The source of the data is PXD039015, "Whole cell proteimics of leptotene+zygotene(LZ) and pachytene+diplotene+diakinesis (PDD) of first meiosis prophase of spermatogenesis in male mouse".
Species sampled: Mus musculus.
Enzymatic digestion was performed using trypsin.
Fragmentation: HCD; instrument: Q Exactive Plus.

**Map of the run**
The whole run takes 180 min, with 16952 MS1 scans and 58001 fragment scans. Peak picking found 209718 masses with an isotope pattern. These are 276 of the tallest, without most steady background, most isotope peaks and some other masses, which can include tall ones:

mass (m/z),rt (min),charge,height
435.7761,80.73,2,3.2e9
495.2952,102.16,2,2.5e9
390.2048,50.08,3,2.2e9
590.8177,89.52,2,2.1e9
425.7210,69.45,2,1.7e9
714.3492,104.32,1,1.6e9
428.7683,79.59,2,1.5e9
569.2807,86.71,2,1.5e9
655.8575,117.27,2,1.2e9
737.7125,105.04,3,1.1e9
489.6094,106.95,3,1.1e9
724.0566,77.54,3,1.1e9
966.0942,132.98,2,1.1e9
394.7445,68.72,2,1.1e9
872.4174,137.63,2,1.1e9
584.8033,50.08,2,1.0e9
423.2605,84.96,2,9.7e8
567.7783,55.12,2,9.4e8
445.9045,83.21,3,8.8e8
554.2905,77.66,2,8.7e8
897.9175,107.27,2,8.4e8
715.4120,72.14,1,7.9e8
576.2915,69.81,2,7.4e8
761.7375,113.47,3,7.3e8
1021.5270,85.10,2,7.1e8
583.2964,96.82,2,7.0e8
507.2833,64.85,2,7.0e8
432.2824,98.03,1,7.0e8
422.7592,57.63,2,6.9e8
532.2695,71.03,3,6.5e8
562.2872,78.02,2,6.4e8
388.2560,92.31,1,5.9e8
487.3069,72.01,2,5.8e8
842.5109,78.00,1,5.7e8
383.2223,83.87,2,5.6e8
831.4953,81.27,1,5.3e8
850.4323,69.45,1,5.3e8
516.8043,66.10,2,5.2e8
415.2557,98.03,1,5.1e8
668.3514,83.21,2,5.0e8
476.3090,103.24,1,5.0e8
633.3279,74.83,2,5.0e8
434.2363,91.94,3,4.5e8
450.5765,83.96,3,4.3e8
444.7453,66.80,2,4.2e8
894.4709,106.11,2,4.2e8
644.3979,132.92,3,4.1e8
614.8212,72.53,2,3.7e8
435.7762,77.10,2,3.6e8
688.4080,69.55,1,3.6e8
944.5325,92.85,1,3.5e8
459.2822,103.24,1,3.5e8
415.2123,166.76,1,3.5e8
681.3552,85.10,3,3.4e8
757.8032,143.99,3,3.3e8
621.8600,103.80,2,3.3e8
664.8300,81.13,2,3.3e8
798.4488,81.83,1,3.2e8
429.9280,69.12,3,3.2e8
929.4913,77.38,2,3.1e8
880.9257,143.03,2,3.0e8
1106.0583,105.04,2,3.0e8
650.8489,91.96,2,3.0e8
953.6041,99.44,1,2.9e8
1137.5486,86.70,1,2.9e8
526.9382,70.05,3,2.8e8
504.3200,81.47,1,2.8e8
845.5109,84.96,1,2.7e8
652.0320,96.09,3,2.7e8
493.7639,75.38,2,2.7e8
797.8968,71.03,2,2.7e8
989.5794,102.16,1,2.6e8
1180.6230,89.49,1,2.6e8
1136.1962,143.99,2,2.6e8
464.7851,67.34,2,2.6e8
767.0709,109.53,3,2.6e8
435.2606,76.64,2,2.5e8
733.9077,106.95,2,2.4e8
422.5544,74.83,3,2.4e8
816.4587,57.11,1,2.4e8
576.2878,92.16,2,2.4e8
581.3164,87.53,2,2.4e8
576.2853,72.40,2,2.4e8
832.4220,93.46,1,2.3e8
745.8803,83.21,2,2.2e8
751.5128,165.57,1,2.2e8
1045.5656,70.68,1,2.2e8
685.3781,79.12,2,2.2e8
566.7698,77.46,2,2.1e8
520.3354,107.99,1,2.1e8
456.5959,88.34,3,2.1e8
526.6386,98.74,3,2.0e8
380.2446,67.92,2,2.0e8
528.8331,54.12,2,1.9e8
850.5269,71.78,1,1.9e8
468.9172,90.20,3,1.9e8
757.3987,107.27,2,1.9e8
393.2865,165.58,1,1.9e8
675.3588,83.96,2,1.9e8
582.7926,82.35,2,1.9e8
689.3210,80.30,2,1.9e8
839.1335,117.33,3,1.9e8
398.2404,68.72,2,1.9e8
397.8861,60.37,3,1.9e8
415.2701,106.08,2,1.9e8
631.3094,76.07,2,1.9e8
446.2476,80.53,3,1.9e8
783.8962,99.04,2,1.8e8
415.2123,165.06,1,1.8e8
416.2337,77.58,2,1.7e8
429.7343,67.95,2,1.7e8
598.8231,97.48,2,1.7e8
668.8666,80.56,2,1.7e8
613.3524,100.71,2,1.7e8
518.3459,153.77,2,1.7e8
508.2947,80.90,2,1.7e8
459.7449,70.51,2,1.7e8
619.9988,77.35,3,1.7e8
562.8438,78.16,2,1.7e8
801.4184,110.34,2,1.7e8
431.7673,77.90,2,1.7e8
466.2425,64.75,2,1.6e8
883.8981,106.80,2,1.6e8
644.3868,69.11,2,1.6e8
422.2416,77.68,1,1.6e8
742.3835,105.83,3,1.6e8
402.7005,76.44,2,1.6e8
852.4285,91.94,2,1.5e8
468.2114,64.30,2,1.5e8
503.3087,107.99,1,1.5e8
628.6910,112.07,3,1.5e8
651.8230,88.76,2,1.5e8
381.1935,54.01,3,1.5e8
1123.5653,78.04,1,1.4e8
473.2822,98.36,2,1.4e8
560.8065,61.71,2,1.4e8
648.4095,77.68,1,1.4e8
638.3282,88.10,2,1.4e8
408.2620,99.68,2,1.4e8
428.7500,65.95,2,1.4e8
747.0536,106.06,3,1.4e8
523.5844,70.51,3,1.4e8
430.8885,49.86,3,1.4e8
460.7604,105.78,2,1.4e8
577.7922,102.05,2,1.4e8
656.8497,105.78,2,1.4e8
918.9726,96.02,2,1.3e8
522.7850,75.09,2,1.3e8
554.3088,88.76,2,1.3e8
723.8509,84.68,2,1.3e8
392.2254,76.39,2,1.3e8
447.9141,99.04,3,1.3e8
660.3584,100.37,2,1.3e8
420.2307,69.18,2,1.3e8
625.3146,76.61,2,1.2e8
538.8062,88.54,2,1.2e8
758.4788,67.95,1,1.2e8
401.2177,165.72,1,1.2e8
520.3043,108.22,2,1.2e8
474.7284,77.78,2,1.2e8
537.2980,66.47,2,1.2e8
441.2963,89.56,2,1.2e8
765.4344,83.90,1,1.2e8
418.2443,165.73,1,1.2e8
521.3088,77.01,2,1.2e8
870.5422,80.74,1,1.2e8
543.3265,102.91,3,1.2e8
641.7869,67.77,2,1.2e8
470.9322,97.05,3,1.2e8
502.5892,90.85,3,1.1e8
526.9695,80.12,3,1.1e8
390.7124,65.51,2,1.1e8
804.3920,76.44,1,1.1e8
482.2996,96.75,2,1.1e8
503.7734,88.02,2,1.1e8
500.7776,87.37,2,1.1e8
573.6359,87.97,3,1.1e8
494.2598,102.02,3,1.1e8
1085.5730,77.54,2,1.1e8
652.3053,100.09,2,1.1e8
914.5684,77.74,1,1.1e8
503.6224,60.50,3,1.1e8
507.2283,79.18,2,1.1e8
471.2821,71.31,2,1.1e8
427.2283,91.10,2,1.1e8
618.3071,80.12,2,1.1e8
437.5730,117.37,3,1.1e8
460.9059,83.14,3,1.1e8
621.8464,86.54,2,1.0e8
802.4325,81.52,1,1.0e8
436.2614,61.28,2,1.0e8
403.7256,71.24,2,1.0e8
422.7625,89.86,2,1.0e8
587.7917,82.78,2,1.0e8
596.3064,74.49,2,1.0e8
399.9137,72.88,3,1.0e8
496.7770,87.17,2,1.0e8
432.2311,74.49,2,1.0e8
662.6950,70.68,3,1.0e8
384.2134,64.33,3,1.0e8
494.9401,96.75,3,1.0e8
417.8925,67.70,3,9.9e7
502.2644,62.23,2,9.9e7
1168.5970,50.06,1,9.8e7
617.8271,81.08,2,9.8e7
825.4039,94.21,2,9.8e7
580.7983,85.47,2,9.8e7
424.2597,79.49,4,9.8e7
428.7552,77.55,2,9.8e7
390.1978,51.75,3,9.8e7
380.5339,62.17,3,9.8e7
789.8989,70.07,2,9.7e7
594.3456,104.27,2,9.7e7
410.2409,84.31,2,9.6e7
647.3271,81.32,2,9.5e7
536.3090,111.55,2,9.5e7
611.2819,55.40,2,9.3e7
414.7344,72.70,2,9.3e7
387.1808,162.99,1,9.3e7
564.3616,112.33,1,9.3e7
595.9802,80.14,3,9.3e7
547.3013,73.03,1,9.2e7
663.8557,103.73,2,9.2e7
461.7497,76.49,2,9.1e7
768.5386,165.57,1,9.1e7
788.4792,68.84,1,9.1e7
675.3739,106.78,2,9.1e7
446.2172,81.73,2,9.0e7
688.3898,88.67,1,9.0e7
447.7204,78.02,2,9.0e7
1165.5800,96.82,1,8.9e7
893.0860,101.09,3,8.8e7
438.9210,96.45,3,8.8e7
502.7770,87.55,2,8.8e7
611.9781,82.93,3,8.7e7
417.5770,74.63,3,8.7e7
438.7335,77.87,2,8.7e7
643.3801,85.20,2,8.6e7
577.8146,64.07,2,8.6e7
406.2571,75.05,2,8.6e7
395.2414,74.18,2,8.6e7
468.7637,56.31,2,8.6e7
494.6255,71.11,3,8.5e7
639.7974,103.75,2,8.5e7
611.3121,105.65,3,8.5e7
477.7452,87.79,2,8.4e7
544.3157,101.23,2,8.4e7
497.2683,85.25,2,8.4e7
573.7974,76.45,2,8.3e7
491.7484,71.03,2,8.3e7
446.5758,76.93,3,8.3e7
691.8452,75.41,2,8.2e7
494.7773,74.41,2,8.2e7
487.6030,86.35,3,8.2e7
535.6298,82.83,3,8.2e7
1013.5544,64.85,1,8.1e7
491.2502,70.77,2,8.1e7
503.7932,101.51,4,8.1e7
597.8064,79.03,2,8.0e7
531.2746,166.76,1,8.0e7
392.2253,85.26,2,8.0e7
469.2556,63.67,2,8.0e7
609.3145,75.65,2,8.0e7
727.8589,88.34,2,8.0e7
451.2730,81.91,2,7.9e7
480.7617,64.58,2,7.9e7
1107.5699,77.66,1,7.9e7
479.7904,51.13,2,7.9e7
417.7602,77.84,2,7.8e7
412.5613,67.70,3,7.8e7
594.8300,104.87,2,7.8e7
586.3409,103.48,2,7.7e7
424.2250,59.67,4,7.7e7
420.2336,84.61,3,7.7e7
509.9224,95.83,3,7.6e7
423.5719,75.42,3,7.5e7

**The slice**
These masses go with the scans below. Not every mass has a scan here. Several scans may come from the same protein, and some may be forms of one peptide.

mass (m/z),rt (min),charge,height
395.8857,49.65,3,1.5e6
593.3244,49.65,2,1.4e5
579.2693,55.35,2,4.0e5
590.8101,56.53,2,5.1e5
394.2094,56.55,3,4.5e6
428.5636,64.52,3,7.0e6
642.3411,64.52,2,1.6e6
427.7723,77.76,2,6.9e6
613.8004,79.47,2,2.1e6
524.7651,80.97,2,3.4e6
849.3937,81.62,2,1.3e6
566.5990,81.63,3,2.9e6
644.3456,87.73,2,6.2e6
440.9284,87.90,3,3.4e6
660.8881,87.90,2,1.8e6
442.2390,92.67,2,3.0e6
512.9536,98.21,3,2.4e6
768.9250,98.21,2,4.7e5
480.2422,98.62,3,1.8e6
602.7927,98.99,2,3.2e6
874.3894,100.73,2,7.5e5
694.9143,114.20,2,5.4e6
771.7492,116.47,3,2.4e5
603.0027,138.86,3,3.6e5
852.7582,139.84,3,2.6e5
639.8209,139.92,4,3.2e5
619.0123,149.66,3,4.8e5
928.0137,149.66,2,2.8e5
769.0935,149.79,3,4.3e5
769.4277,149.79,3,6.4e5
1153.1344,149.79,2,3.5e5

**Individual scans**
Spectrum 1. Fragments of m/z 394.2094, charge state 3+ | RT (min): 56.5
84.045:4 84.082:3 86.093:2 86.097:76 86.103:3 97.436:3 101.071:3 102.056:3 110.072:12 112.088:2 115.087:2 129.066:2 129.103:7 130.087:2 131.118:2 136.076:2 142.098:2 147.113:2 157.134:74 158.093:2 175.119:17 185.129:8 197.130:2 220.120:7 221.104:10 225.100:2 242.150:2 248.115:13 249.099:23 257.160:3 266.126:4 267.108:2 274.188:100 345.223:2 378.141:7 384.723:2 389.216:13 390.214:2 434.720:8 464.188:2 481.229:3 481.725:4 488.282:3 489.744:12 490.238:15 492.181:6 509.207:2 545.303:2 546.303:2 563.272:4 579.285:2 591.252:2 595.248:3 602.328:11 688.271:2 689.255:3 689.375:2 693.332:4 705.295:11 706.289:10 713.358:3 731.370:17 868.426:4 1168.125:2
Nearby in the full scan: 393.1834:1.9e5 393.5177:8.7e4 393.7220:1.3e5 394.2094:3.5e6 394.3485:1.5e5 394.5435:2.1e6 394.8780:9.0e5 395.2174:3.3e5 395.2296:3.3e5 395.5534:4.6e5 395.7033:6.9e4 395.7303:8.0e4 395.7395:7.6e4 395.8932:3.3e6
Labelled peaks: 175.119 = y1 +R | 274.188 = y2 +V | 389.216 = y3 +D | 488.282 = y4 +V | 602.328 = y5 +N | 731.370 = y6 +E | 868.426 = y7 +H | 434.720 = y7++ | 185.129 = b2 +AI | 579.285 = b5 +QHE | 693.332 = b6 +N | 158.093 = y1-NH3 | 257.160 = y2-NH3 | 713.358 = y6-H2O | 489.744 = y8-H2O++ | 490.238 = y8-NH3++ | 157.134 = a2 | 242.150 = int IQ | 249.099 = int HE-H2O | 266.126 = int QH | 267.108 = int HE | 84.045 = immonium E-H2O | 86.097 = immonium L/I | 101.071 = immonium Q | 102.056 = immonium E | 110.072 = immonium H | 112.088 = immonium R-NH3
Top hit: AIQHENVDVR
Certainty: high
Close rivals: none
Protein: Serine/threonine-protein kinase ATR (Atr, Q9JKK8)

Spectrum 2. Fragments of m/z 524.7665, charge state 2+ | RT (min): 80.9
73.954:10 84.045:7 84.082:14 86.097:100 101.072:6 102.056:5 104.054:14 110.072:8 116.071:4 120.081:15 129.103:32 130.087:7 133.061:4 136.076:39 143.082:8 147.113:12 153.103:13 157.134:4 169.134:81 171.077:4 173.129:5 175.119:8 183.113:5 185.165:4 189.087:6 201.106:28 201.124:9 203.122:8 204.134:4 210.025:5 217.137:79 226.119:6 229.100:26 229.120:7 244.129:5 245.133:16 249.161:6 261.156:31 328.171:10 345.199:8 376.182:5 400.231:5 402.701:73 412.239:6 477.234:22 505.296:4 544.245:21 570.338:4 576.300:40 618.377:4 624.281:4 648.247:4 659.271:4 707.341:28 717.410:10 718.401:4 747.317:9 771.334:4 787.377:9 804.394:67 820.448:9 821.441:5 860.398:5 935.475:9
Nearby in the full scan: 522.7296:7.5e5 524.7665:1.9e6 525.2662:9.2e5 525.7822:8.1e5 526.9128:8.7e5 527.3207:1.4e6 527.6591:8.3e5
Labelled peaks: 147.113 = y1 +K | 261.156 = y2 +N | 376.182 = y3 +D | 477.234 = y4 +T | 576.300 = y5 +V | 707.341 = y6 +M | 804.394 = y7 +P | 402.701 = y7++ | 245.133 = b2 +LM | 129.103 = y1-H2O | 130.087 = y1-NH3 | 244.129 = y2-NH3 | 217.137 = a2 | 173.129 = int VT-CO | 183.113 = int VT-H2O | 201.106 = int MP-CO | 201.124 = int VT | 229.100 = int MP | 328.171 = int PMV | 544.245 = int PMVTD | 84.082 = immonium K-NH3 | 86.097 = immonium L/I | 104.054 = immonium M
Top hit: LMPMVTDNK
Certainty: high
Close rivals: none
Protein: Serine/threonine-protein kinase ATR (Atr, Q9JKK8)

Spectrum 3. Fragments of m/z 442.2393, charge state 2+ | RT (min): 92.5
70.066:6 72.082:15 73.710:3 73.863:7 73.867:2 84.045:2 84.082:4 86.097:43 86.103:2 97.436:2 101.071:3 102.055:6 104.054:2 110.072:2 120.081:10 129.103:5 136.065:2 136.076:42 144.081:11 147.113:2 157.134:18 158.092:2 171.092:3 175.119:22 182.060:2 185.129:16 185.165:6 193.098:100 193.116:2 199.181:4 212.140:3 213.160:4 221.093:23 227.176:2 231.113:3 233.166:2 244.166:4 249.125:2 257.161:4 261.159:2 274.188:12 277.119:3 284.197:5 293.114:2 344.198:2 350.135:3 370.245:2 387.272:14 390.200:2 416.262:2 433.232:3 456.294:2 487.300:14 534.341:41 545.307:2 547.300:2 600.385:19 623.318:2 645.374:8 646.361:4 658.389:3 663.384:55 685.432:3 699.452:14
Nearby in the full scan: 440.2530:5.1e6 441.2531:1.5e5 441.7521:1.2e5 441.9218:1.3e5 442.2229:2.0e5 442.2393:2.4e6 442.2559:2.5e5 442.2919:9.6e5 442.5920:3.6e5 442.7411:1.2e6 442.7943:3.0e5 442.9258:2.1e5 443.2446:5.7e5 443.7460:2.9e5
Labelled peaks: 175.119 = y1 +R | 274.188 = y2 +V | 387.272 = y3 +I | 534.341 = y4 +F | 663.384 = y5 +E | 221.093 = b2 +GY | 350.135 = b3 +E | 158.092 = y1-NH3 | 257.161 = y2-NH3 | 370.245 = y3-NH3 | 645.374 = y5-H2O | 646.361 = y5-NH3 | 193.098 = a2 | 433.232 = p-H2O++ | 185.165 = int IV-CO | 213.160 = int IV | 233.166 = int FI-CO | 249.125 = int EF-CO | 261.159 = int FI | 277.119 = int EF | 293.114 = int YE | 390.200 = int EFI | 72.082 = immonium V | 84.045 = immonium E-H2O | 86.097 = immonium L/I | 102.055 = immonium E | 120.081 = immonium F | 136.076 = immonium Y
Top hit: GYEFIVR
Certainty: high
Close rivals: none
Protein: Serine/threonine-protein kinase ATR (Atr, Q9JKK8)
Likely also present: ALVLAQIR (2+, m/z 442.29): 185.129 = b2 | 284.197 = b3 | 416.262 = y3 | 487.300 = y4 | 600.385 = y5 | 699.452 = y6

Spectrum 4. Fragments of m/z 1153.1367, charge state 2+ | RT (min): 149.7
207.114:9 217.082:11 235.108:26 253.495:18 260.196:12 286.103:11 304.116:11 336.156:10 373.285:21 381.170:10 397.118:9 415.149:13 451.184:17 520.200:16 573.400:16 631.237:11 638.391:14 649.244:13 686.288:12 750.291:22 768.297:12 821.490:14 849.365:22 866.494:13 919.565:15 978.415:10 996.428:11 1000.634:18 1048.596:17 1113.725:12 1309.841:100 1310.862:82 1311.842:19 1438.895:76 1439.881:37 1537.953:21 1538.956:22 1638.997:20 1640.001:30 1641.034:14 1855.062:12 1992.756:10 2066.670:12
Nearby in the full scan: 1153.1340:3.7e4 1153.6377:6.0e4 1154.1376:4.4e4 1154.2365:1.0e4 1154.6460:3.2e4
Labelled peaks: 260.196 = y2 +LK | 373.285 = y3 +I | 573.400 = y5 +TV | 1000.634 = y9 | 1113.725 = y10 +I | 1309.841 = y12 +PV | 1438.895 = y13 +E | 1537.953 = y14 +V | 1638.997 = y15 +T | 1855.062 = y17 +SE | 235.108 = b2 +YA | 336.156 = b3 +T | 451.184 = b4 +D | 768.297 = b7 +SET | 996.428 = b9 +VE | 520.200 = b5-H2O | 649.244 = b6-H2O | 750.291 = b7-H2O | 849.365 = b8-H2O | 978.415 = b9-H2O | 207.114 = a2 | 217.082 = int TD | 286.103 = int TDS-H2O | 304.116 = int TDS | 638.391 = int PVISQL | 1538.956 = y14 isotope | 1640.001 = y15 isotope
Top hit: YATDSETVEPVISQLVTVILK
Certainty: high
Close rivals: none
Protein: Serine/threonine-protein kinase ATR (Atr, Q9JKK8)

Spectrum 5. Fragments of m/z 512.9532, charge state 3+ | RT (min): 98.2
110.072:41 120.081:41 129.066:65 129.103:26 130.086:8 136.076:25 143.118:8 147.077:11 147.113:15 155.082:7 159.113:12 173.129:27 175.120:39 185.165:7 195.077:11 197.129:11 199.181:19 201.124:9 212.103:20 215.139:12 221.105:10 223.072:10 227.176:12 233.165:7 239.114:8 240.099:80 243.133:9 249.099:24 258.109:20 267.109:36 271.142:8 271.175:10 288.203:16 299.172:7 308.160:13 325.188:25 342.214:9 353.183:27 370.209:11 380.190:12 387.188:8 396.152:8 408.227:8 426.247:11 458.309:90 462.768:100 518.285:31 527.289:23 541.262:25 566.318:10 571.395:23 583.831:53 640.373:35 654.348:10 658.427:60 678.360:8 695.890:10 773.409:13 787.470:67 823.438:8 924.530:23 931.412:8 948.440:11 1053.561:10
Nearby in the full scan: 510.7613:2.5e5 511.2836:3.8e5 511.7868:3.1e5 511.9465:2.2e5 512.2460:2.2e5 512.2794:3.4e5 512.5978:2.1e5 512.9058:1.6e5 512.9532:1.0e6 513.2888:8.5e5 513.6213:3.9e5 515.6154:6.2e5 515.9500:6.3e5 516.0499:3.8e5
Labelled peaks: 175.120 = y1 +R | 288.203 = y2 +L | 458.309 = y4 +GL | 571.395 = y5 +I | 658.427 = y6 +S | 787.470 = y7 +E | 924.530 = y8 +H | 462.768 = y8++ | 527.289 = y9++ +E | 583.831 = y10++ +L | 640.373 = y11++ +I | 258.109 = b2 +EQ | 271.175 = y2-NH3 | 518.285 = y9-H2O++ | 695.890 = y12-NH3++ | 240.099 = b2-H2O | 353.183 = b3-H2O | 948.440 = b8-H2O | 173.129 = int SI-CO | 199.181 = int IL-CO | 201.124 = int SI | 215.139 = int LE-CO | 227.176 = int IL | 239.114 = int EH-CO | 243.133 = int LE | 249.099 = int EH-H2O | 267.109 = int EH | 387.188 = int ESIG | 396.152 = int EHE | 110.072 = immonium H
Top hit: EQILEHESIGLLR
Certainty: high
Close rivals: none
Protein: Serine/threonine-protein kinase ATR (Atr, Q9JKK8)

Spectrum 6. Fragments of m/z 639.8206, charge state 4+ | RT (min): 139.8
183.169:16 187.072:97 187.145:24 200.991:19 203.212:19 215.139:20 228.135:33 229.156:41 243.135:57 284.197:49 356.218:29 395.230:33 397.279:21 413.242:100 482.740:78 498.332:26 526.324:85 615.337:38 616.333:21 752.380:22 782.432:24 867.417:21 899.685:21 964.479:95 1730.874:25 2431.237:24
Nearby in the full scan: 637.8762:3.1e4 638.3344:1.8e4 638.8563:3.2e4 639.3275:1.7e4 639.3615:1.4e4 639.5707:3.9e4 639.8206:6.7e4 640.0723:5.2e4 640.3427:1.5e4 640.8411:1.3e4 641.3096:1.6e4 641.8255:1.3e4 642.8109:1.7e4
Labelled peaks: 615.337 = y5 | 752.380 = y6 +H | 867.417 = y7 +D | 964.479 = y8 +P | 482.740 = y8++ | 187.072 = b2 +DA
Top hit: DAVQDFLHEIYFLPDHPELEK selected as M+1
Certainty: fairly high
Close rivals: none
Protein: Serine/threonine-protein kinase ATR (Atr, Q9JKK8)

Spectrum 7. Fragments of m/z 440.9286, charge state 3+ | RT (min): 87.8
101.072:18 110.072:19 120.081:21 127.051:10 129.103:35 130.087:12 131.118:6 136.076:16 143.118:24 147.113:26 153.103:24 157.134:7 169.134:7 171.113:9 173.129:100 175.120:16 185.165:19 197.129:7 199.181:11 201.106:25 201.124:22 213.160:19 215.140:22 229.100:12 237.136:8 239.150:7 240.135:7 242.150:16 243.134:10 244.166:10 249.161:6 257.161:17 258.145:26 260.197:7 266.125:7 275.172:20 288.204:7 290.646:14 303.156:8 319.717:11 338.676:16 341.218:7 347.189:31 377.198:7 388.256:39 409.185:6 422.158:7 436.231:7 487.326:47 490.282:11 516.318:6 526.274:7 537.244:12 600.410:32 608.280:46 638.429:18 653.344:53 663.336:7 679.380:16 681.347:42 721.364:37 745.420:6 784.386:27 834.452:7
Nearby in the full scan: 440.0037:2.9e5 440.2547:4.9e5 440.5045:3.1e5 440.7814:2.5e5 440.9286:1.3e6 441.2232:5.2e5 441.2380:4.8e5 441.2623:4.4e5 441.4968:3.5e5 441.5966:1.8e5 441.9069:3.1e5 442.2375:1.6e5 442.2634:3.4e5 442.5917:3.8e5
Labelled peaks: 147.113 = y1 +K | 275.172 = y2 +Q | 388.256 = y3 +L | 487.326 = y4 +V | 244.166 = y4++ | 600.410 = y5 +I | 409.185 = b4 | 537.244 = b5 +Q | 608.280 = b6 +A | 721.364 = b7 +L | 834.452 = b8 +I | 129.103 = y1-H2O | 130.087 = y1-NH3 | 257.161 = y2-H2O | 258.145 = y2-NH3 | 341.218 = int VLQ | 436.231 = int VHQA | 101.072 = immonium Q | 110.072 = immonium H
Top hit: GDVHQALIVLQK
Certainty: high
Close rivals: none
Protein: Serine/threonine-protein kinase ATR (Atr, Q9JKK8)

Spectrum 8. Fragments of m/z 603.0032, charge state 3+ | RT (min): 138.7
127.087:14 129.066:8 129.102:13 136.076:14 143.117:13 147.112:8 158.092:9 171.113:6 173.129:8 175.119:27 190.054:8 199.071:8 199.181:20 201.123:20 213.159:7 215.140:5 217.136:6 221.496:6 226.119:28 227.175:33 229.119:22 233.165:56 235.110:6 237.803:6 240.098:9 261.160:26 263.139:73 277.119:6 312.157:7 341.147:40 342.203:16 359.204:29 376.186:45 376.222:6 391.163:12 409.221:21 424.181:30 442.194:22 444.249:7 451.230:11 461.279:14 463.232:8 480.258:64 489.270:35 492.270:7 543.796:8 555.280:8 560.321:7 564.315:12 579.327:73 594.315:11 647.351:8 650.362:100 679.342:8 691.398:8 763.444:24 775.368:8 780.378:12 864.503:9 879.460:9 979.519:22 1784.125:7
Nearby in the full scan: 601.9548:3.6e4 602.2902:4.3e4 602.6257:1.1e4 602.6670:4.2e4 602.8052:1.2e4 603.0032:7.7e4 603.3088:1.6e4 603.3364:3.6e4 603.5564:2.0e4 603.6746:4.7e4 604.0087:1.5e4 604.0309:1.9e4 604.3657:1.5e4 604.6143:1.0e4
Labelled peaks: 175.119 = y1 +R | 409.221 = y3 +SF | 480.258 = y4 +A | 579.327 = y5 +V | 650.362 = y6 +A | 763.444 = y7 +L | 864.503 = y8 +T | 979.519 = y9 +D | 261.160 = b2 +FL | 376.186 = b3 +D | 489.270 = b4 +L | 158.092 = y1-NH3 | 463.232 = y4-NH3 | 594.315 = y11-NH3++ | 233.165 = a2 | 461.279 = a4 | 143.117 = int AV-CO | 171.113 = int AV | 199.181 = int LI-CO | 201.123 = int LD-CO | 215.140 = int TL | 226.119 = int PQ | 227.175 = int LI | 229.119 = int LD | 235.110 = int SF | 341.147 = int PQD | 342.203 = int LDL | 442.194 = int PQDT | 555.280 = int PQDTL
Top hit: FLDLIPQDTLAVASFR selected as M+1
Certainty: high
Close rivals: none
Protein: Serine/threonine-protein kinase ATR (Atr, Q9JKK8)

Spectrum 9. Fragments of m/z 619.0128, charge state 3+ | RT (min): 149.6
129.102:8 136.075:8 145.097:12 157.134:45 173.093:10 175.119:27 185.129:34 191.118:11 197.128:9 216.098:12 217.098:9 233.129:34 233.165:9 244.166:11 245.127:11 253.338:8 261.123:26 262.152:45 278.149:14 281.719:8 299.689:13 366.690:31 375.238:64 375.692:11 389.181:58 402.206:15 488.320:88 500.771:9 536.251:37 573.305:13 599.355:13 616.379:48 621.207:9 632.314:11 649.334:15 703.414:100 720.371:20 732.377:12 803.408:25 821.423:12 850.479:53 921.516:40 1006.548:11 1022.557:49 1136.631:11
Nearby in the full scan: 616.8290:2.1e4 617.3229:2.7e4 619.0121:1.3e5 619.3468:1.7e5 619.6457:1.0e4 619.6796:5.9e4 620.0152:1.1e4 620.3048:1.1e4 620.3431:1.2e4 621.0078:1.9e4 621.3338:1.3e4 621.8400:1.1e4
Labelled peaks: 175.119 = y1 +R | 262.152 = y2 +S | 375.238 = y3 +I | 488.320 = y4 +L | 616.379 = y5 +Q | 703.414 = y6 +S | 850.479 = y7 +F | 921.516 = y8 +A | 1022.557 = y9 +T | 185.129 = b2 +LA | 573.305 = b5 +PYQ | 720.371 = b6 +F | 245.127 = y2-NH3 | 599.355 = y5-NH3 | 299.689 = y5-H2O++ | 157.134 = a2 | 145.097 = int TA-CO | 173.093 = int TA | 216.098 = int SQ | 233.129 = int PY-CO | 261.123 = int PY | 389.181 = int PYQ | 536.251 = int PYQF | 649.334 = int PYQFL | 136.075 = immonium Y
Top hit: LAPYQFLTAFSQLISR
Certainty: high
Close rivals: none
Protein: Serine/threonine-protein kinase ATR (Atr, Q9JKK8)

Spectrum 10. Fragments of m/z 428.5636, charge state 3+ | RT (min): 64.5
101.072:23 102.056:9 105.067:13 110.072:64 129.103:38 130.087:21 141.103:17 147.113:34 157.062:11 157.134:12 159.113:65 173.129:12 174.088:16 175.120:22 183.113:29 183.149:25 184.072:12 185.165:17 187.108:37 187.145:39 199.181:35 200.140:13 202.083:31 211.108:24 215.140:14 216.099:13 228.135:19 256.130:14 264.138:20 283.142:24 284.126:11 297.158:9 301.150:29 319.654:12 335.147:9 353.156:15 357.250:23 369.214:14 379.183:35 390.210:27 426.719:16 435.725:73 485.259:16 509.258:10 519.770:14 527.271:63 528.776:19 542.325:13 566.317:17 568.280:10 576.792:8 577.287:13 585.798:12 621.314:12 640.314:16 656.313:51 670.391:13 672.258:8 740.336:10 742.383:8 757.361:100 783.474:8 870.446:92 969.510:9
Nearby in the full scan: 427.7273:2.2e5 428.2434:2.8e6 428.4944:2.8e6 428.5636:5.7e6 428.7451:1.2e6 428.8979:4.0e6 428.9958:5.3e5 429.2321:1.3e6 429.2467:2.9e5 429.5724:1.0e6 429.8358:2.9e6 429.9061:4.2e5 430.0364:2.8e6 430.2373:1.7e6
Labelled peaks: 175.120 = y1 +R | 390.210 = y3 +TN | 527.271 = y4 +H | 264.138 = y4++ | 656.313 = y5 +E | 757.361 = y6 +T | 379.183 = y6++ | 870.446 = y7 +L | 435.725 = y7++ | 969.510 = y8 +V | 485.259 = y8++ | 528.776 = y9++ +S | 585.798 = y10++ +N | 228.135 = b2 +IN | 509.258 = y4-H2O | 319.654 = y5-H2O++ | 740.336 = y6-NH3 | 426.719 = y7-H2O++ | 519.770 = y9-H2O++ | 576.792 = y10-H2O++ | 577.287 = y10-NH3++ | 211.108 = b2-NH3 | 297.158 = b3-H2O | 200.140 = a2 | 159.113 = int SV-CO | 174.088 = int NS-CO | 184.072 = int NS-H2O | 187.108 = int SV | 187.145 = int LT-CO | 202.083 = int NS | 215.140 = int LT | 216.099 = int TN | 283.142 = int NSV-H2O | 301.150 = int NSV | 335.147 = int HTN-H2O | 353.156 = int HTN | 102.056 = immonium E | 110.072 = immonium H
Top hit: INSVLTEHTNR
Certainty: high
Close rivals: none
Protein: Serine/threonine-protein kinase ATR (Atr, Q9JKK8)

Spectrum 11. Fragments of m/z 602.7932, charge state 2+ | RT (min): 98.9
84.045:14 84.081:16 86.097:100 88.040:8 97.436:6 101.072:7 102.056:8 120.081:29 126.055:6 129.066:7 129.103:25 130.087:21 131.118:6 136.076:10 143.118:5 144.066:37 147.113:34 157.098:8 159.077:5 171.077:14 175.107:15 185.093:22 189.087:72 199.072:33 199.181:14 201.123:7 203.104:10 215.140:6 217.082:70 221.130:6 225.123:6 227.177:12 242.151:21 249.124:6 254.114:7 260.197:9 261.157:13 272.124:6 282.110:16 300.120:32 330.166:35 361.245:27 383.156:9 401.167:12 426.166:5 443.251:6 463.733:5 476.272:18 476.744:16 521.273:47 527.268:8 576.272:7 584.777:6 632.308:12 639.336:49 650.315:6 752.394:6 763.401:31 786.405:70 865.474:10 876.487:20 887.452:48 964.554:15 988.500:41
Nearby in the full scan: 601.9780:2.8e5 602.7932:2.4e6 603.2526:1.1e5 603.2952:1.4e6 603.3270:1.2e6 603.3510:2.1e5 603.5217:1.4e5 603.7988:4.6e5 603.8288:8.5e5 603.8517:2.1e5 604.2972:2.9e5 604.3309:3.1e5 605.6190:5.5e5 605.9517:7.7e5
Labelled peaks: 147.113 = y1 +K | 260.197 = y2 +L | 361.245 = y3 +T | 476.272 = y4 +D | 639.336 = y5 +Y | 786.405 = y6 +F | 887.452 = y7 +T | 988.500 = y8 +T | 217.082 = b2 +DT | 129.103 = y1-H2O | 130.087 = y1-NH3 | 199.072 = b2-H2O | 300.120 = b3-H2O | 401.167 = b4-H2O | 88.040 = a1 | 189.087 = a2 | 175.107 = int TT-CO | 185.093 = int TT-H2O | 203.104 = int TT | 215.140 = int TL | 221.130 = int TF-CO | 249.124 = int TF | 330.166 = int DTL | 426.166 = int FYD | 84.081 = immonium K-NH3 | 86.097 = immonium L/I | 120.081 = immonium F | 136.076 = immonium Y
Top hit: DTTTFYDTLK
Certainty: high
Close rivals: none
Protein: Serine/threonine-protein kinase ATR (Atr, Q9JKK8)

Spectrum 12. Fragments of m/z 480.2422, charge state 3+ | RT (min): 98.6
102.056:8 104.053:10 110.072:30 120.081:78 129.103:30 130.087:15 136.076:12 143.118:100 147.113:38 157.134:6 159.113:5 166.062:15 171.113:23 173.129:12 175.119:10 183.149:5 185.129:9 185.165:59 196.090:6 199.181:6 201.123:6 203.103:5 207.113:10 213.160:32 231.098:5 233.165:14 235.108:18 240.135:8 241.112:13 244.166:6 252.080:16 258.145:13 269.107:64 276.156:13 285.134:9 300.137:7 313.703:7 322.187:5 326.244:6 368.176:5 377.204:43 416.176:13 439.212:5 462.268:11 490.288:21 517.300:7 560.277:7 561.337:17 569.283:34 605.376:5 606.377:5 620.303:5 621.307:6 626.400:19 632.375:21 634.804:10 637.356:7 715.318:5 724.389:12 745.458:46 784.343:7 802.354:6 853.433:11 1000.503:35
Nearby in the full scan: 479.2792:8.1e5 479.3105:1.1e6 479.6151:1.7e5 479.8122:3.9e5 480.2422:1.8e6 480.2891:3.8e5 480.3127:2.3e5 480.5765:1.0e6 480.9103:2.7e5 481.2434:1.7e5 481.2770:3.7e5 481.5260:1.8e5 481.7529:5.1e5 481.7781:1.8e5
Labelled peaks: 147.113 = y1 +K | 276.156 = y2 +E | 377.204 = y3 +T | 490.288 = y4 +I | 637.356 = y5 +F | 724.389 = y6 +S | 853.433 = y7 +E | 1000.503 = y8 +F | 569.283 = y9++ +H | 634.804 = y10++ +M | 171.113 = b2 +AV | 439.212 = b4 +MH | 715.318 = b6 +FE | 802.354 = b7 +S | 129.103 = y1-H2O | 130.087 = y1-NH3 | 258.145 = y2-H2O | 560.277 = y9-H2O++ | 784.343 = b7-H2O | 143.118 = a2 | 203.103 = int TE-CO | 207.113 = int SF-CO | 231.098 = int TE | 235.108 = int SF | 241.112 = int MH-CO | 269.107 = int MH | 285.134 = int HF | 368.176 = int VMH | 416.176 = int MHF | 102.056 = immonium E | 104.053 = immonium M | 110.072 = immonium H | 120.081 = immonium F
Top hit: AVMHFESFITEK
Certainty: high
Close rivals: none
Protein: Serine/threonine-protein kinase ATR (Atr, Q9JKK8)

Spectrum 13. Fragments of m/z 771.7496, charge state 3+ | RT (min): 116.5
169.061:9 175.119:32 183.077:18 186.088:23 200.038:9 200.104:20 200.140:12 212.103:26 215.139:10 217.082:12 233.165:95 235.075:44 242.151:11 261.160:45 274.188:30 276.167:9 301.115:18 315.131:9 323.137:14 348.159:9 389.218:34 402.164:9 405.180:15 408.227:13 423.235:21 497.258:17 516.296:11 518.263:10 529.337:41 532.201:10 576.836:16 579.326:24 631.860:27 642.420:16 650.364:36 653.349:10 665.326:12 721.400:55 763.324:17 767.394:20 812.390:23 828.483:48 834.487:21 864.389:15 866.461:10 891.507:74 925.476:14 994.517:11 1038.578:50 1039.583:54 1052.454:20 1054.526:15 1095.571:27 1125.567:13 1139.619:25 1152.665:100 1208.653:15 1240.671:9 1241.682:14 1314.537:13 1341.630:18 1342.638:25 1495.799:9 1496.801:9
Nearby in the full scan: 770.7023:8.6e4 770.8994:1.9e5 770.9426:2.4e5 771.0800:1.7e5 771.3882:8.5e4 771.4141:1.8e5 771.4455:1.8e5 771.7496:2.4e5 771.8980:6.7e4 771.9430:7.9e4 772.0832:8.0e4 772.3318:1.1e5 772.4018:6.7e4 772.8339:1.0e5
Labelled peaks: 175.119 = y1 +R | 497.258 = y4 +HAN | 653.349 = y6 +GV | 767.394 = y7 +N | 866.461 = y8 +V | 994.517 = y9 +Q | 1095.571 = y10 +T | 1208.653 = y11 +I | 1495.799 = y14 +STV | 235.075 = b2 +SM(ox) | 348.159 = b3 +L | 405.180 = b4 +G | 518.263 = b5 +L | 1039.583 = b11-CH4SO | 1152.665 = b12-CH4SO | 1496.801 = y14 isotope
Top hit: SM(ox)LGLGQLSTVITQVNGVHANR selected as M+2
Certainty: fairly high
Close rivals: none
Protein: Serine/threonine-protein kinase ATR (Atr, Q9JKK8)

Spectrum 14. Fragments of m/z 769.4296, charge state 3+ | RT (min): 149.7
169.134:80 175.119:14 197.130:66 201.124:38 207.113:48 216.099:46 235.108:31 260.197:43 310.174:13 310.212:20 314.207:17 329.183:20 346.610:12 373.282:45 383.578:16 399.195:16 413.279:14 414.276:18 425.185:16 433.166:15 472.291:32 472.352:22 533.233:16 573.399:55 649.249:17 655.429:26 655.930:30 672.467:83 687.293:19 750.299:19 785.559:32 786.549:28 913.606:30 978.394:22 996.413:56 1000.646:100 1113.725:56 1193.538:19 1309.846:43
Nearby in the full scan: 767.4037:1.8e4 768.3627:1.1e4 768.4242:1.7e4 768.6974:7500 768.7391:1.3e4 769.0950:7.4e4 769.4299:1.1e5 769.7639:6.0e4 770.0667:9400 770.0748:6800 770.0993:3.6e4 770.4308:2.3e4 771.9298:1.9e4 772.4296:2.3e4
Labelled peaks: 260.197 = y2 +LK | 373.282 = y3 +I | 472.352 = y4 +V | 573.399 = y5 +T | 672.467 = y6 +V | 785.559 = y7 +L | 913.606 = y8 +Q | 1000.646 = y9 +S | 1113.725 = y10 +I | 1309.846 = y12 +PV | 655.429 = y12++ | 235.108 = b2 +YA | 996.413 = b9 | 433.166 = b4-H2O | 649.249 = b6-H2O | 750.299 = b7-H2O | 978.394 = b9-H2O | 207.113 = a2 | 169.134 = int PV-CO | 197.130 = int PV | 201.124 = int TV | 216.099 = int SQ | 310.212 = int PVI | 314.207 = int LVT | 329.183 = int ISQ | 413.279 = int LVTV | 655.930 = y12++ isotope
Top hit: YATDSETVEPVISQLVTVILK selected as M+1
Certainty: high
Close rivals: none
Protein: Serine/threonine-protein kinase ATR (Atr, Q9JKK8)

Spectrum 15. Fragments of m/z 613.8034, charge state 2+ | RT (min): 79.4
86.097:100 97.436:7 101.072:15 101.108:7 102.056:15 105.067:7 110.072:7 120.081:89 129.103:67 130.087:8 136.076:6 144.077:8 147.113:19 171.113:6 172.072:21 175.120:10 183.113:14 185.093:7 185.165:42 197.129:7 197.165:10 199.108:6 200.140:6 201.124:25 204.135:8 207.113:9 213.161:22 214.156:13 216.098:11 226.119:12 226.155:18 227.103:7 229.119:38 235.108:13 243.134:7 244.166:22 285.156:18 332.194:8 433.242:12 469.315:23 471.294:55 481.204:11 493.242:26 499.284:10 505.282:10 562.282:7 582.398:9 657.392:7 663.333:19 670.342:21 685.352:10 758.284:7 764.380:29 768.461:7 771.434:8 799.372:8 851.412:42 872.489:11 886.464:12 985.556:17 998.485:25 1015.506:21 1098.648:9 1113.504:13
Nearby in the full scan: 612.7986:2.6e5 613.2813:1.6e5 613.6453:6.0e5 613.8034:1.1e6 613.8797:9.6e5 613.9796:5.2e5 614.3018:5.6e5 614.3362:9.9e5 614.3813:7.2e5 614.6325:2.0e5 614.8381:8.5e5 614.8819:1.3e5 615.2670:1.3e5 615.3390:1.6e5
Labelled peaks: 147.113 = y1 +K | 204.135 = y2 +G | 332.194 = y3 +Q | 433.242 = y4 +T | 562.282 = y5 +E | 663.333 = y6 +T | 764.380 = y7 +T | 851.412 = y8 +S | 998.485 = y9 +F | 1113.504 = y10 +D | 229.119 = b2 +LD | 129.103 = y1-H2O | 130.087 = y1-NH3 | 201.124 = a2 | 86.097 = immonium L/I | 101.072 = immonium Q | 101.108 = immonium K | 102.056 = immonium E | 120.081 = immonium F
Top hit: LDFSTTETQGK
Certainty: high
Close rivals: none
Protein: Serine/threonine-protein kinase ATR (Atr, Q9JKK8)
Likely also present: NGLSQPSEEEADIPKPK (3+, m/z 613.64): 172.072 = b2 | 244.166 = y2 | 285.156 = b3 | 469.315 = y4 | 582.398 = y5 | 768.461 = y7

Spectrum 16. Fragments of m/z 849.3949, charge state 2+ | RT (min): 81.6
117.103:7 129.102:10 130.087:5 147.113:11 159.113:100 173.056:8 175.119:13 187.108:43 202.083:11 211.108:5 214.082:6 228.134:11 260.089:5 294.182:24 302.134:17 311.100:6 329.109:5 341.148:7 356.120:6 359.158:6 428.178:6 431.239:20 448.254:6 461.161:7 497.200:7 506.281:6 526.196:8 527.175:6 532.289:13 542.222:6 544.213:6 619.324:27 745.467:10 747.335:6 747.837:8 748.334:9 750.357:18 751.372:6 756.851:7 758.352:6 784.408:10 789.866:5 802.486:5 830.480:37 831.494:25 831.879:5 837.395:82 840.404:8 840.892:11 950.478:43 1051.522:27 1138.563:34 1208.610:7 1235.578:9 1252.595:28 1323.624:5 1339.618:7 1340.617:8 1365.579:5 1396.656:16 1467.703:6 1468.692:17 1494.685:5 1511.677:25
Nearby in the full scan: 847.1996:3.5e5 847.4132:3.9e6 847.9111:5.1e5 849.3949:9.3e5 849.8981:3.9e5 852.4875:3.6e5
Labelled peaks: 147.113 = y1 +K | 294.182 = y2 +F | 431.239 = y3 +H | 532.289 = y4 +T | 619.324 = y5 +S | 750.357 = y6 +M | 837.395 = y7 +S | 950.478 = y8 +L | 1051.522 = y9 +T | 1138.563 = y10 +S | 1252.595 = y11 +N | 1339.618 = y12 +S | 1396.656 = y13 +G | 1511.677 = y14 +D | 187.108 = b2 +SV | 302.134 = b3 +D | 359.158 = b4 +G | 129.102 = y1-H2O | 130.087 = y1-NH3 | 1235.578 = y11-NH3 | 747.335 = y14-H2O++ | 747.837 = y14-NH3++ | 341.148 = b4-H2O | 428.178 = b5-H2O | 542.222 = b6-H2O | 159.113 = a2 | 840.404 = p-H2O++ | 840.892 = p-NH3++ | 173.056 = int DG | 202.083 = int SN | 260.089 = int DGS | 748.334 = y14-NH3++ isotope | 1340.617 = y12 isotope
Top hit: SVDGSNSTLSMSTHFK
Certainty: high
Close rivals: none
Protein: Serine/threonine-protein kinase ATR (Atr, Q9JKK8)

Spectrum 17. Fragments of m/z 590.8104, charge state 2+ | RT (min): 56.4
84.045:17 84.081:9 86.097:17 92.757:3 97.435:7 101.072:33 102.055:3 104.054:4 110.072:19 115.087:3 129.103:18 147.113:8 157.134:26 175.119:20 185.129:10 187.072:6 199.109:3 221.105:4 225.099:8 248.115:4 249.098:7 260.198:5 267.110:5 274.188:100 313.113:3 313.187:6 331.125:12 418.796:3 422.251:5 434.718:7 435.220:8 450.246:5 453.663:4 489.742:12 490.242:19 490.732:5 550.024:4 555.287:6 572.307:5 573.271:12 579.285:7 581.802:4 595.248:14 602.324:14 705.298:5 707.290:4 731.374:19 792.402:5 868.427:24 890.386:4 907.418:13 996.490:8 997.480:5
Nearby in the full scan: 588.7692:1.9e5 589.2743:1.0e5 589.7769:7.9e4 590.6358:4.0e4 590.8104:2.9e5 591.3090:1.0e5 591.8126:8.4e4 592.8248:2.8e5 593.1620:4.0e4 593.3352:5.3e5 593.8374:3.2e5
The same neutral mass as scan 1, in a different charge state and at about the same time. Shared peaks include scan 1's b2, b5, y1, y2, y5, y6, y7 and y7++.
Labelled peaks: 175.119 = y1 +R | 274.188 = y2 +V | 602.324 = y5 +NVD | 731.374 = y6 +E | 868.427 = y7 +H | 434.718 = y7++ | 996.490 = y8 +Q | 555.287 = y9++ +I | 185.129 = b2 +AI | 313.187 = b3 +Q | 450.246 = b4 +H | 579.285 = b5 +E | 792.402 = b7 +NV | 907.418 = b8 +D | 489.742 = y8-H2O++ | 157.134 = a2 | 422.251 = a4 | 581.802 = p-H2O++ | 249.098 = int HE-H2O | 267.110 = int HE | 84.045 = immonium E-H2O | 86.097 = immonium L/I | 101.072 = immonium Q | 102.055 = immonium E | 110.072 = immonium H | 435.220 = y7++ isotope
Top hit: AIQHENVDVR
Certainty: high
Close rivals: none
Protein: Serine/threonine-protein kinase ATR (Atr, Q9JKK8)

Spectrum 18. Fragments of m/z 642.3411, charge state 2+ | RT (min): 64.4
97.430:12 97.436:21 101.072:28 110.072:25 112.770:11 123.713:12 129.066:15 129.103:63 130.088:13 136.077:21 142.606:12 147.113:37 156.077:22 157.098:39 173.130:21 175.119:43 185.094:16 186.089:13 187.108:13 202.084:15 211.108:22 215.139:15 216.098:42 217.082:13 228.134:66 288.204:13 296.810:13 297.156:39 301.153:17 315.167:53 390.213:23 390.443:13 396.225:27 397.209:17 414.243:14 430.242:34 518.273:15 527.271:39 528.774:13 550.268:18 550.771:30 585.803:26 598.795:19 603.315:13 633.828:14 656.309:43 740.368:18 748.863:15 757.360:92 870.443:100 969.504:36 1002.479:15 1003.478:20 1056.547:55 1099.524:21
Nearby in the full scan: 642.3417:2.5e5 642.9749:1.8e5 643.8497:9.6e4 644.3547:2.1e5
The same neutral mass as scan 10, at another charge and at about the same time. The peaks in common include scan 10's y3, y4, y5, y6, y7, y8, y9++ and y10++.
Labelled peaks: 175.119 = y1 +R | 390.213 = y3 +TN | 527.271 = y4 +H | 656.309 = y5 +E | 757.360 = y6 +T | 870.443 = y7 +L | 969.504 = y8 +V | 1056.547 = y9 +S | 528.774 = y9++ | 585.803 = y10++ +N | 228.134 = b2 +IN | 315.167 = b3 +S | 211.108 = b2-NH3 | 297.156 = b3-H2O | 396.225 = b4-H2O | 397.209 = b4-NH3 | 633.828 = p-NH3++ | 187.108 = int SV | 202.084 = int NS | 215.139 = int LT | 216.098 = int TN | 301.153 = int NSV | 110.072 = immonium H
Top hit: INSVLTEHTNR
Certainty: high
Close rivals: none
Protein: Serine/threonine-protein kinase ATR (Atr, Q9JKK8)

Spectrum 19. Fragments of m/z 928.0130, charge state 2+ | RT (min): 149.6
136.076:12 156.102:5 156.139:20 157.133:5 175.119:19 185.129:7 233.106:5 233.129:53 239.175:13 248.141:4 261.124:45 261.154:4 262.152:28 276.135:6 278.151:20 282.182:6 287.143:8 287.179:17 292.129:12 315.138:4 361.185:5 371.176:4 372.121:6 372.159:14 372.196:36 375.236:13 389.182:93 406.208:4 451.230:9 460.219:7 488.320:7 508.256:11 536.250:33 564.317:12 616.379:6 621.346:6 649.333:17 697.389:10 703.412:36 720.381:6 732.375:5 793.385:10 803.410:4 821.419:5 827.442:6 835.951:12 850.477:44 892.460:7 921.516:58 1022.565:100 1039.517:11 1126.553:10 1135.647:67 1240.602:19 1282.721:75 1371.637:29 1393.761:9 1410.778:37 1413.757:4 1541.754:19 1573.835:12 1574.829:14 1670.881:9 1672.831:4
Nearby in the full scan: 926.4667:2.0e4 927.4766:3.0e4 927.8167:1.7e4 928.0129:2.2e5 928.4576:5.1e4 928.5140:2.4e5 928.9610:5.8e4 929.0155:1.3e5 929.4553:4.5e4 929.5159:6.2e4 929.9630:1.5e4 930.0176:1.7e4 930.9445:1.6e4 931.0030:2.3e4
The same neutral mass as scan 9, in a different charge state and at about the same time. The peaks in common include that scan's y2, y3, y4, y5, y6, y7, y8 and y9.
Labelled peaks: 175.119 = y1 +R | 262.152 = y2 +S | 375.236 = y3 +I | 488.320 = y4 +L | 616.379 = y5 +Q | 703.412 = y6 +S | 850.477 = y7 +F | 921.516 = y8 +A | 1022.565 = y9 +T | 1135.647 = y10 +L | 1282.721 = y11 +F | 1410.778 = y12 +Q | 1573.835 = y13 +Y | 1670.881 = y14 +P | 835.951 = y14++ | 185.129 = b2 +LA | 282.182 = b3 +P | 1393.761 = y12-NH3 | 827.442 = y14-NH3++ | 157.133 = a2 | 233.129 = int PY-CO | 248.141 = int QF-CO | 261.124 = int PY | 276.135 = int QF | 292.129 = int YQ | 389.182 = int PYQ | 460.219 = int APYQ | 536.250 = int PYQF | 649.333 = int PYQFL | 136.076 = immonium Y | 1574.829 = y13 isotope
Top hit: LAPYQFLTAFSQLISR
Certainty: high
Close rivals: none
Protein: Serine/threonine-protein kinase ATR (Atr, Q9JKK8)

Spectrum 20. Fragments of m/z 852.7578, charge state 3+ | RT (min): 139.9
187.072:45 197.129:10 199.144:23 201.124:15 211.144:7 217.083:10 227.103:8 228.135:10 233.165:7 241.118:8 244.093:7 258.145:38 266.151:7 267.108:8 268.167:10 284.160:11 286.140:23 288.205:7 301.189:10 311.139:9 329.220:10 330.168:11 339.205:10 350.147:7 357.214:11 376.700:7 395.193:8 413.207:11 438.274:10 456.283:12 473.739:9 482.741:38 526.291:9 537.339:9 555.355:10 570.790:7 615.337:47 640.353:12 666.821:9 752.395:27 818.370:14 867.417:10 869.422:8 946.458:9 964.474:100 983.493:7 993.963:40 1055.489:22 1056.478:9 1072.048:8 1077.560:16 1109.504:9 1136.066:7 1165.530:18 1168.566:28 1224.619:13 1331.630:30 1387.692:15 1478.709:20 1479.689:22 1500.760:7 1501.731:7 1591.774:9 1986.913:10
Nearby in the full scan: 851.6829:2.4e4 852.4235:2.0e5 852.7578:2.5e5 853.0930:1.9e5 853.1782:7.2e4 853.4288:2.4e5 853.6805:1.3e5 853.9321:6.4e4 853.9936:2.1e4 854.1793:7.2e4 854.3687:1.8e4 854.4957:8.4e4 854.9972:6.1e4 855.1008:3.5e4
Labelled peaks: 615.337 = y5 | 752.395 = y6 +H | 376.700 = y6++ | 867.417 = y7 +D | 964.474 = y8 +P | 482.741 = y8++ | 1077.560 = y9 +L | 1224.619 = y10 +F | 1387.692 = y11 +Y | 187.072 = b2 +DA | 286.140 = b3 +V | 1055.489 = b9 | 1168.566 = b10 +I | 1331.630 = b11 +Y | 1478.709 = b12 +F | 1591.774 = b13 +L | 946.458 = y8-H2O | 473.739 = y8-H2O++ | 258.145 = a3 | 211.144 = int LP | 227.103 = int PE | 228.135 = int VQ | 244.093 = int QD | 267.108 = int HE | 311.139 = int YF | 350.147 = int PDH
Top hit: DAVQDFLHEIYFLPDHPELEK selected as M+1
Certainty: high
Close rivals: none
Protein: Serine/threonine-protein kinase ATR (Atr, Q9JKK8)

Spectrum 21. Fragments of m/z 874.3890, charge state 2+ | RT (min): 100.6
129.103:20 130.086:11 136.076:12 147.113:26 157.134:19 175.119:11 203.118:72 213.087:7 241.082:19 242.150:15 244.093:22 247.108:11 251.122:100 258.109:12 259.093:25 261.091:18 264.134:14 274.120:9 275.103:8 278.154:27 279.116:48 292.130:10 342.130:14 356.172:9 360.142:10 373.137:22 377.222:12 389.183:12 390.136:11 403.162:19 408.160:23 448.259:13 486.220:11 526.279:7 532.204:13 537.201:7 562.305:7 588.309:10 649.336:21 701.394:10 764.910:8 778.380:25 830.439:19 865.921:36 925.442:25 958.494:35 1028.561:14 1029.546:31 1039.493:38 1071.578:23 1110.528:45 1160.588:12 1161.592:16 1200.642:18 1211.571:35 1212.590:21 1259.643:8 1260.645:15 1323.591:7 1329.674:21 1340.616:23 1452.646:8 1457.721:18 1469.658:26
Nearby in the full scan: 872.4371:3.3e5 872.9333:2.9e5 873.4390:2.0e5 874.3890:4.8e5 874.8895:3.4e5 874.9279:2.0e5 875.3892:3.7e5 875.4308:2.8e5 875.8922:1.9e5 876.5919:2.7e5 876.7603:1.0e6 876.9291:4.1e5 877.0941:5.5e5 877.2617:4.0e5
Labelled peaks: 147.113 = y1 +K | 278.154 = y2 +M | 377.222 = y3 +V | 448.259 = y4 +A | 562.305 = y5 +N | 649.336 = y6 +S | 778.380 = y7 +E | 925.442 = y8 +F | 1039.493 = y9 +N | 1110.528 = y10 +A | 1211.571 = y11 +T | 1340.616 = y12 +E | 1469.658 = y13 +E | 279.116 = b2 +FM | 408.160 = b3 +E | 537.201 = b4 +E | 129.103 = y1-H2O | 130.086 = y1-NH3 | 1323.591 = y12-NH3 | 1452.646 = y13-NH3 | 251.122 = a2 | 241.082 = int EE-H2O | 259.093 = int EE | 261.091 = int ME | 342.130 = int EET-H2O | 360.142 = int EET | 390.136 = int MEE
Top hit: FMEETANFESNAVMK
Certainty: high
Close rivals: none
Protein: Serine/threonine-protein kinase ATR (Atr, Q9JKK8)

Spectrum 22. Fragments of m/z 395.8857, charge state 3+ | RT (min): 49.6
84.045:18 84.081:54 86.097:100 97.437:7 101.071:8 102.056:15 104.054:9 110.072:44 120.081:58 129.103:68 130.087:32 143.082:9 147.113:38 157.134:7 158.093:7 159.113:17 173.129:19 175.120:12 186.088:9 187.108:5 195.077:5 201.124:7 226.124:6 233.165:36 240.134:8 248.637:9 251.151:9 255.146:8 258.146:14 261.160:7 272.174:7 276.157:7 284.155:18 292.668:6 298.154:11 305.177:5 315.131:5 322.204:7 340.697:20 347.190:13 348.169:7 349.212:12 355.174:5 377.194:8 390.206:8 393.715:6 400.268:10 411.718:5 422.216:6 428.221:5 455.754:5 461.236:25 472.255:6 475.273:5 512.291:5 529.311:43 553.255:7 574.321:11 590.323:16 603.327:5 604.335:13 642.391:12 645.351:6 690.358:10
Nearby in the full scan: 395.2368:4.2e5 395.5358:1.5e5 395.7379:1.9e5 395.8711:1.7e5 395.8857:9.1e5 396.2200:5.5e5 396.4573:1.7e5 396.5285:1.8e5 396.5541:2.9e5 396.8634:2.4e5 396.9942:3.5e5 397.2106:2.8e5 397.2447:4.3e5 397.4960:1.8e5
Labelled peaks: 147.113 = y1 +K | 276.157 = y2 +E | 347.190 = y3 +A | 461.236 = y4 +N | 574.321 = y5 +L | 645.351 = y6 +A | 455.754 = b8++ | 129.103 = y1-H2O | 130.087 = y1-NH3 | 258.146 = y2-H2O | 298.154 = b5-NH3++ | 411.718 = b7-NH3++ | 390.206 = p-NH3+++ | 315.131 = int NAE | 84.045 = immonium E-H2O | 84.081 = immonium K-NH3 | 86.097 = immonium L/I | 101.071 = immonium Q | 102.056 = immonium E | 110.072 = immonium H | 120.081 = immonium F
Top hit: HKFQALNAEK
Certainty: high
Close rivals: none
Protein: Serine/threonine-protein kinase ATR (Atr, Q9JKK8)

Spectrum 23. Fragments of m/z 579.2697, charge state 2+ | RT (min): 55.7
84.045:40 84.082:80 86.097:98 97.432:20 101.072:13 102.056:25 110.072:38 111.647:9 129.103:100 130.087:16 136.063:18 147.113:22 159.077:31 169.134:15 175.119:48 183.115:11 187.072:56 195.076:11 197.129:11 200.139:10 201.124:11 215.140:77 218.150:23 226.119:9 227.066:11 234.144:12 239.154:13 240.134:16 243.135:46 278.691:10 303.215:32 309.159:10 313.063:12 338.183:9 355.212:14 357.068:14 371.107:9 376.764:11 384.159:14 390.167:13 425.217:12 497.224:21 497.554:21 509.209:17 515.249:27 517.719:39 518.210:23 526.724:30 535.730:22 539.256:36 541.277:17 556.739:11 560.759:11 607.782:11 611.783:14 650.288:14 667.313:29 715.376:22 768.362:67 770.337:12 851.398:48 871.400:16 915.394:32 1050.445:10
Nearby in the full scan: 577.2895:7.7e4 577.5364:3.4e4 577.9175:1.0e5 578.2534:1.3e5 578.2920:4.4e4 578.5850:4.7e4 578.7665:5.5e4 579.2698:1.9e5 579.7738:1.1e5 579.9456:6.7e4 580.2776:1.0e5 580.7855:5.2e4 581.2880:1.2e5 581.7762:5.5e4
Labelled peaks: 175.119 = y1 +R | 338.183 = y2 +Y | 425.217 = y3 +S | 539.256 = y4 +N | 667.313 = y5 +Q | 768.362 = y6 +T | 915.394 = y7 +M(ox) | 243.135 = b2 +LE | 390.167 = b3 +M(ox) | 650.288 = y5-NH3 | 851.398 = y7-CH4SO | 215.140 = a2 | 84.045 = immonium E-H2O | 86.097 = immonium L/I | 101.072 = immonium Q | 102.056 = immonium E
Top hit: LEM(ox)TQNSYR
Certainty: high
Close rivals: none
Protein: Serine/threonine-protein kinase ATR (Atr, Q9JKK8)

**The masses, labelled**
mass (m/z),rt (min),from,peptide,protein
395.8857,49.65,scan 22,HKFQALNAEK,Atr
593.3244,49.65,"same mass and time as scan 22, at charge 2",HKFQALNAEK,Atr
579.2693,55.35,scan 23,LEM(ox)TQNSYR,Atr
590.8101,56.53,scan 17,AIQHENVDVR,Atr
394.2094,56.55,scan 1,AIQHENVDVR,Atr
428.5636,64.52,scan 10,INSVLTEHTNR,Atr
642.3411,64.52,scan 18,INSVLTEHTNR,Atr
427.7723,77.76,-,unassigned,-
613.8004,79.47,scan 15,LDFSTTETQGK,Atr
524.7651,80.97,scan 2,LMPMVTDNK,Atr
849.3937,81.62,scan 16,SVDGSNSTLSMSTHFK,Atr
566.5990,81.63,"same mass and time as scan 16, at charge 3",SVDGSNSTLSMSTHFK,Atr
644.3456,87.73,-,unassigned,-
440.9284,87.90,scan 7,GDVHQALIVLQK,Atr
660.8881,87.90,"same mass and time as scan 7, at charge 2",GDVHQALIVLQK,Atr
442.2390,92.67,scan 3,GYEFIVR,Atr
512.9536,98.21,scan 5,EQILEHESIGLLR,Atr
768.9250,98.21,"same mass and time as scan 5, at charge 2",EQILEHESIGLLR,Atr
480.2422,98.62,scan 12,AVMHFESFITEK,Atr
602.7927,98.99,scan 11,DTTTFYDTLK,Atr
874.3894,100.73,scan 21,FMEETANFESNAVMK,Atr
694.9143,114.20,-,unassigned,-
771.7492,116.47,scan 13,SM(ox)LGLGQLSTVITQVNGVHANR selected as M+2,Atr
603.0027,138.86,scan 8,FLDLIPQDTLAVASFR selected as M+1,Atr
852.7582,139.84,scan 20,DAVQDFLHEIYFLPDHPELEK selected as M+1,Atr
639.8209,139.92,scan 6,DAVQDFLHEIYFLPDHPELEK selected as M+1,Atr
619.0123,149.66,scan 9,LAPYQFLTAFSQLISR,Atr
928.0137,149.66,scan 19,LAPYQFLTAFSQLISR,Atr
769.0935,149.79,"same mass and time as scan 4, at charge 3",YATDSETVEPVISQLVTVILK,Atr
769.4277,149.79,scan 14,YATDSETVEPVISQLVTVILK selected as M+1,Atr
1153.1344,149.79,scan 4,YATDSETVEPVISQLVTVILK,Atr

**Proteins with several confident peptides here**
- Scans 1, 2, 3, 4, 5, 6, 7, 8, 9, 10, 11, 12, 13, 14, 15, 16, 17, 18, 19, 20, 21, 22 and 23: 18 peptides of Serine/threonine-protein kinase ATR (Atr, Q9JKK8). These scans cover residues 1243-1263, 1291-1300, 1321-1341, 1369-1379, 1594-1603, 1626-1641, 1648-1659, 1698-1710, 1736-1757, 1809-1818, 1841-1847, 1881-1889, 1961-1972, 2003-2017, 2043-2051, 2116-2142 and 2223-2238 of its 2635 residues.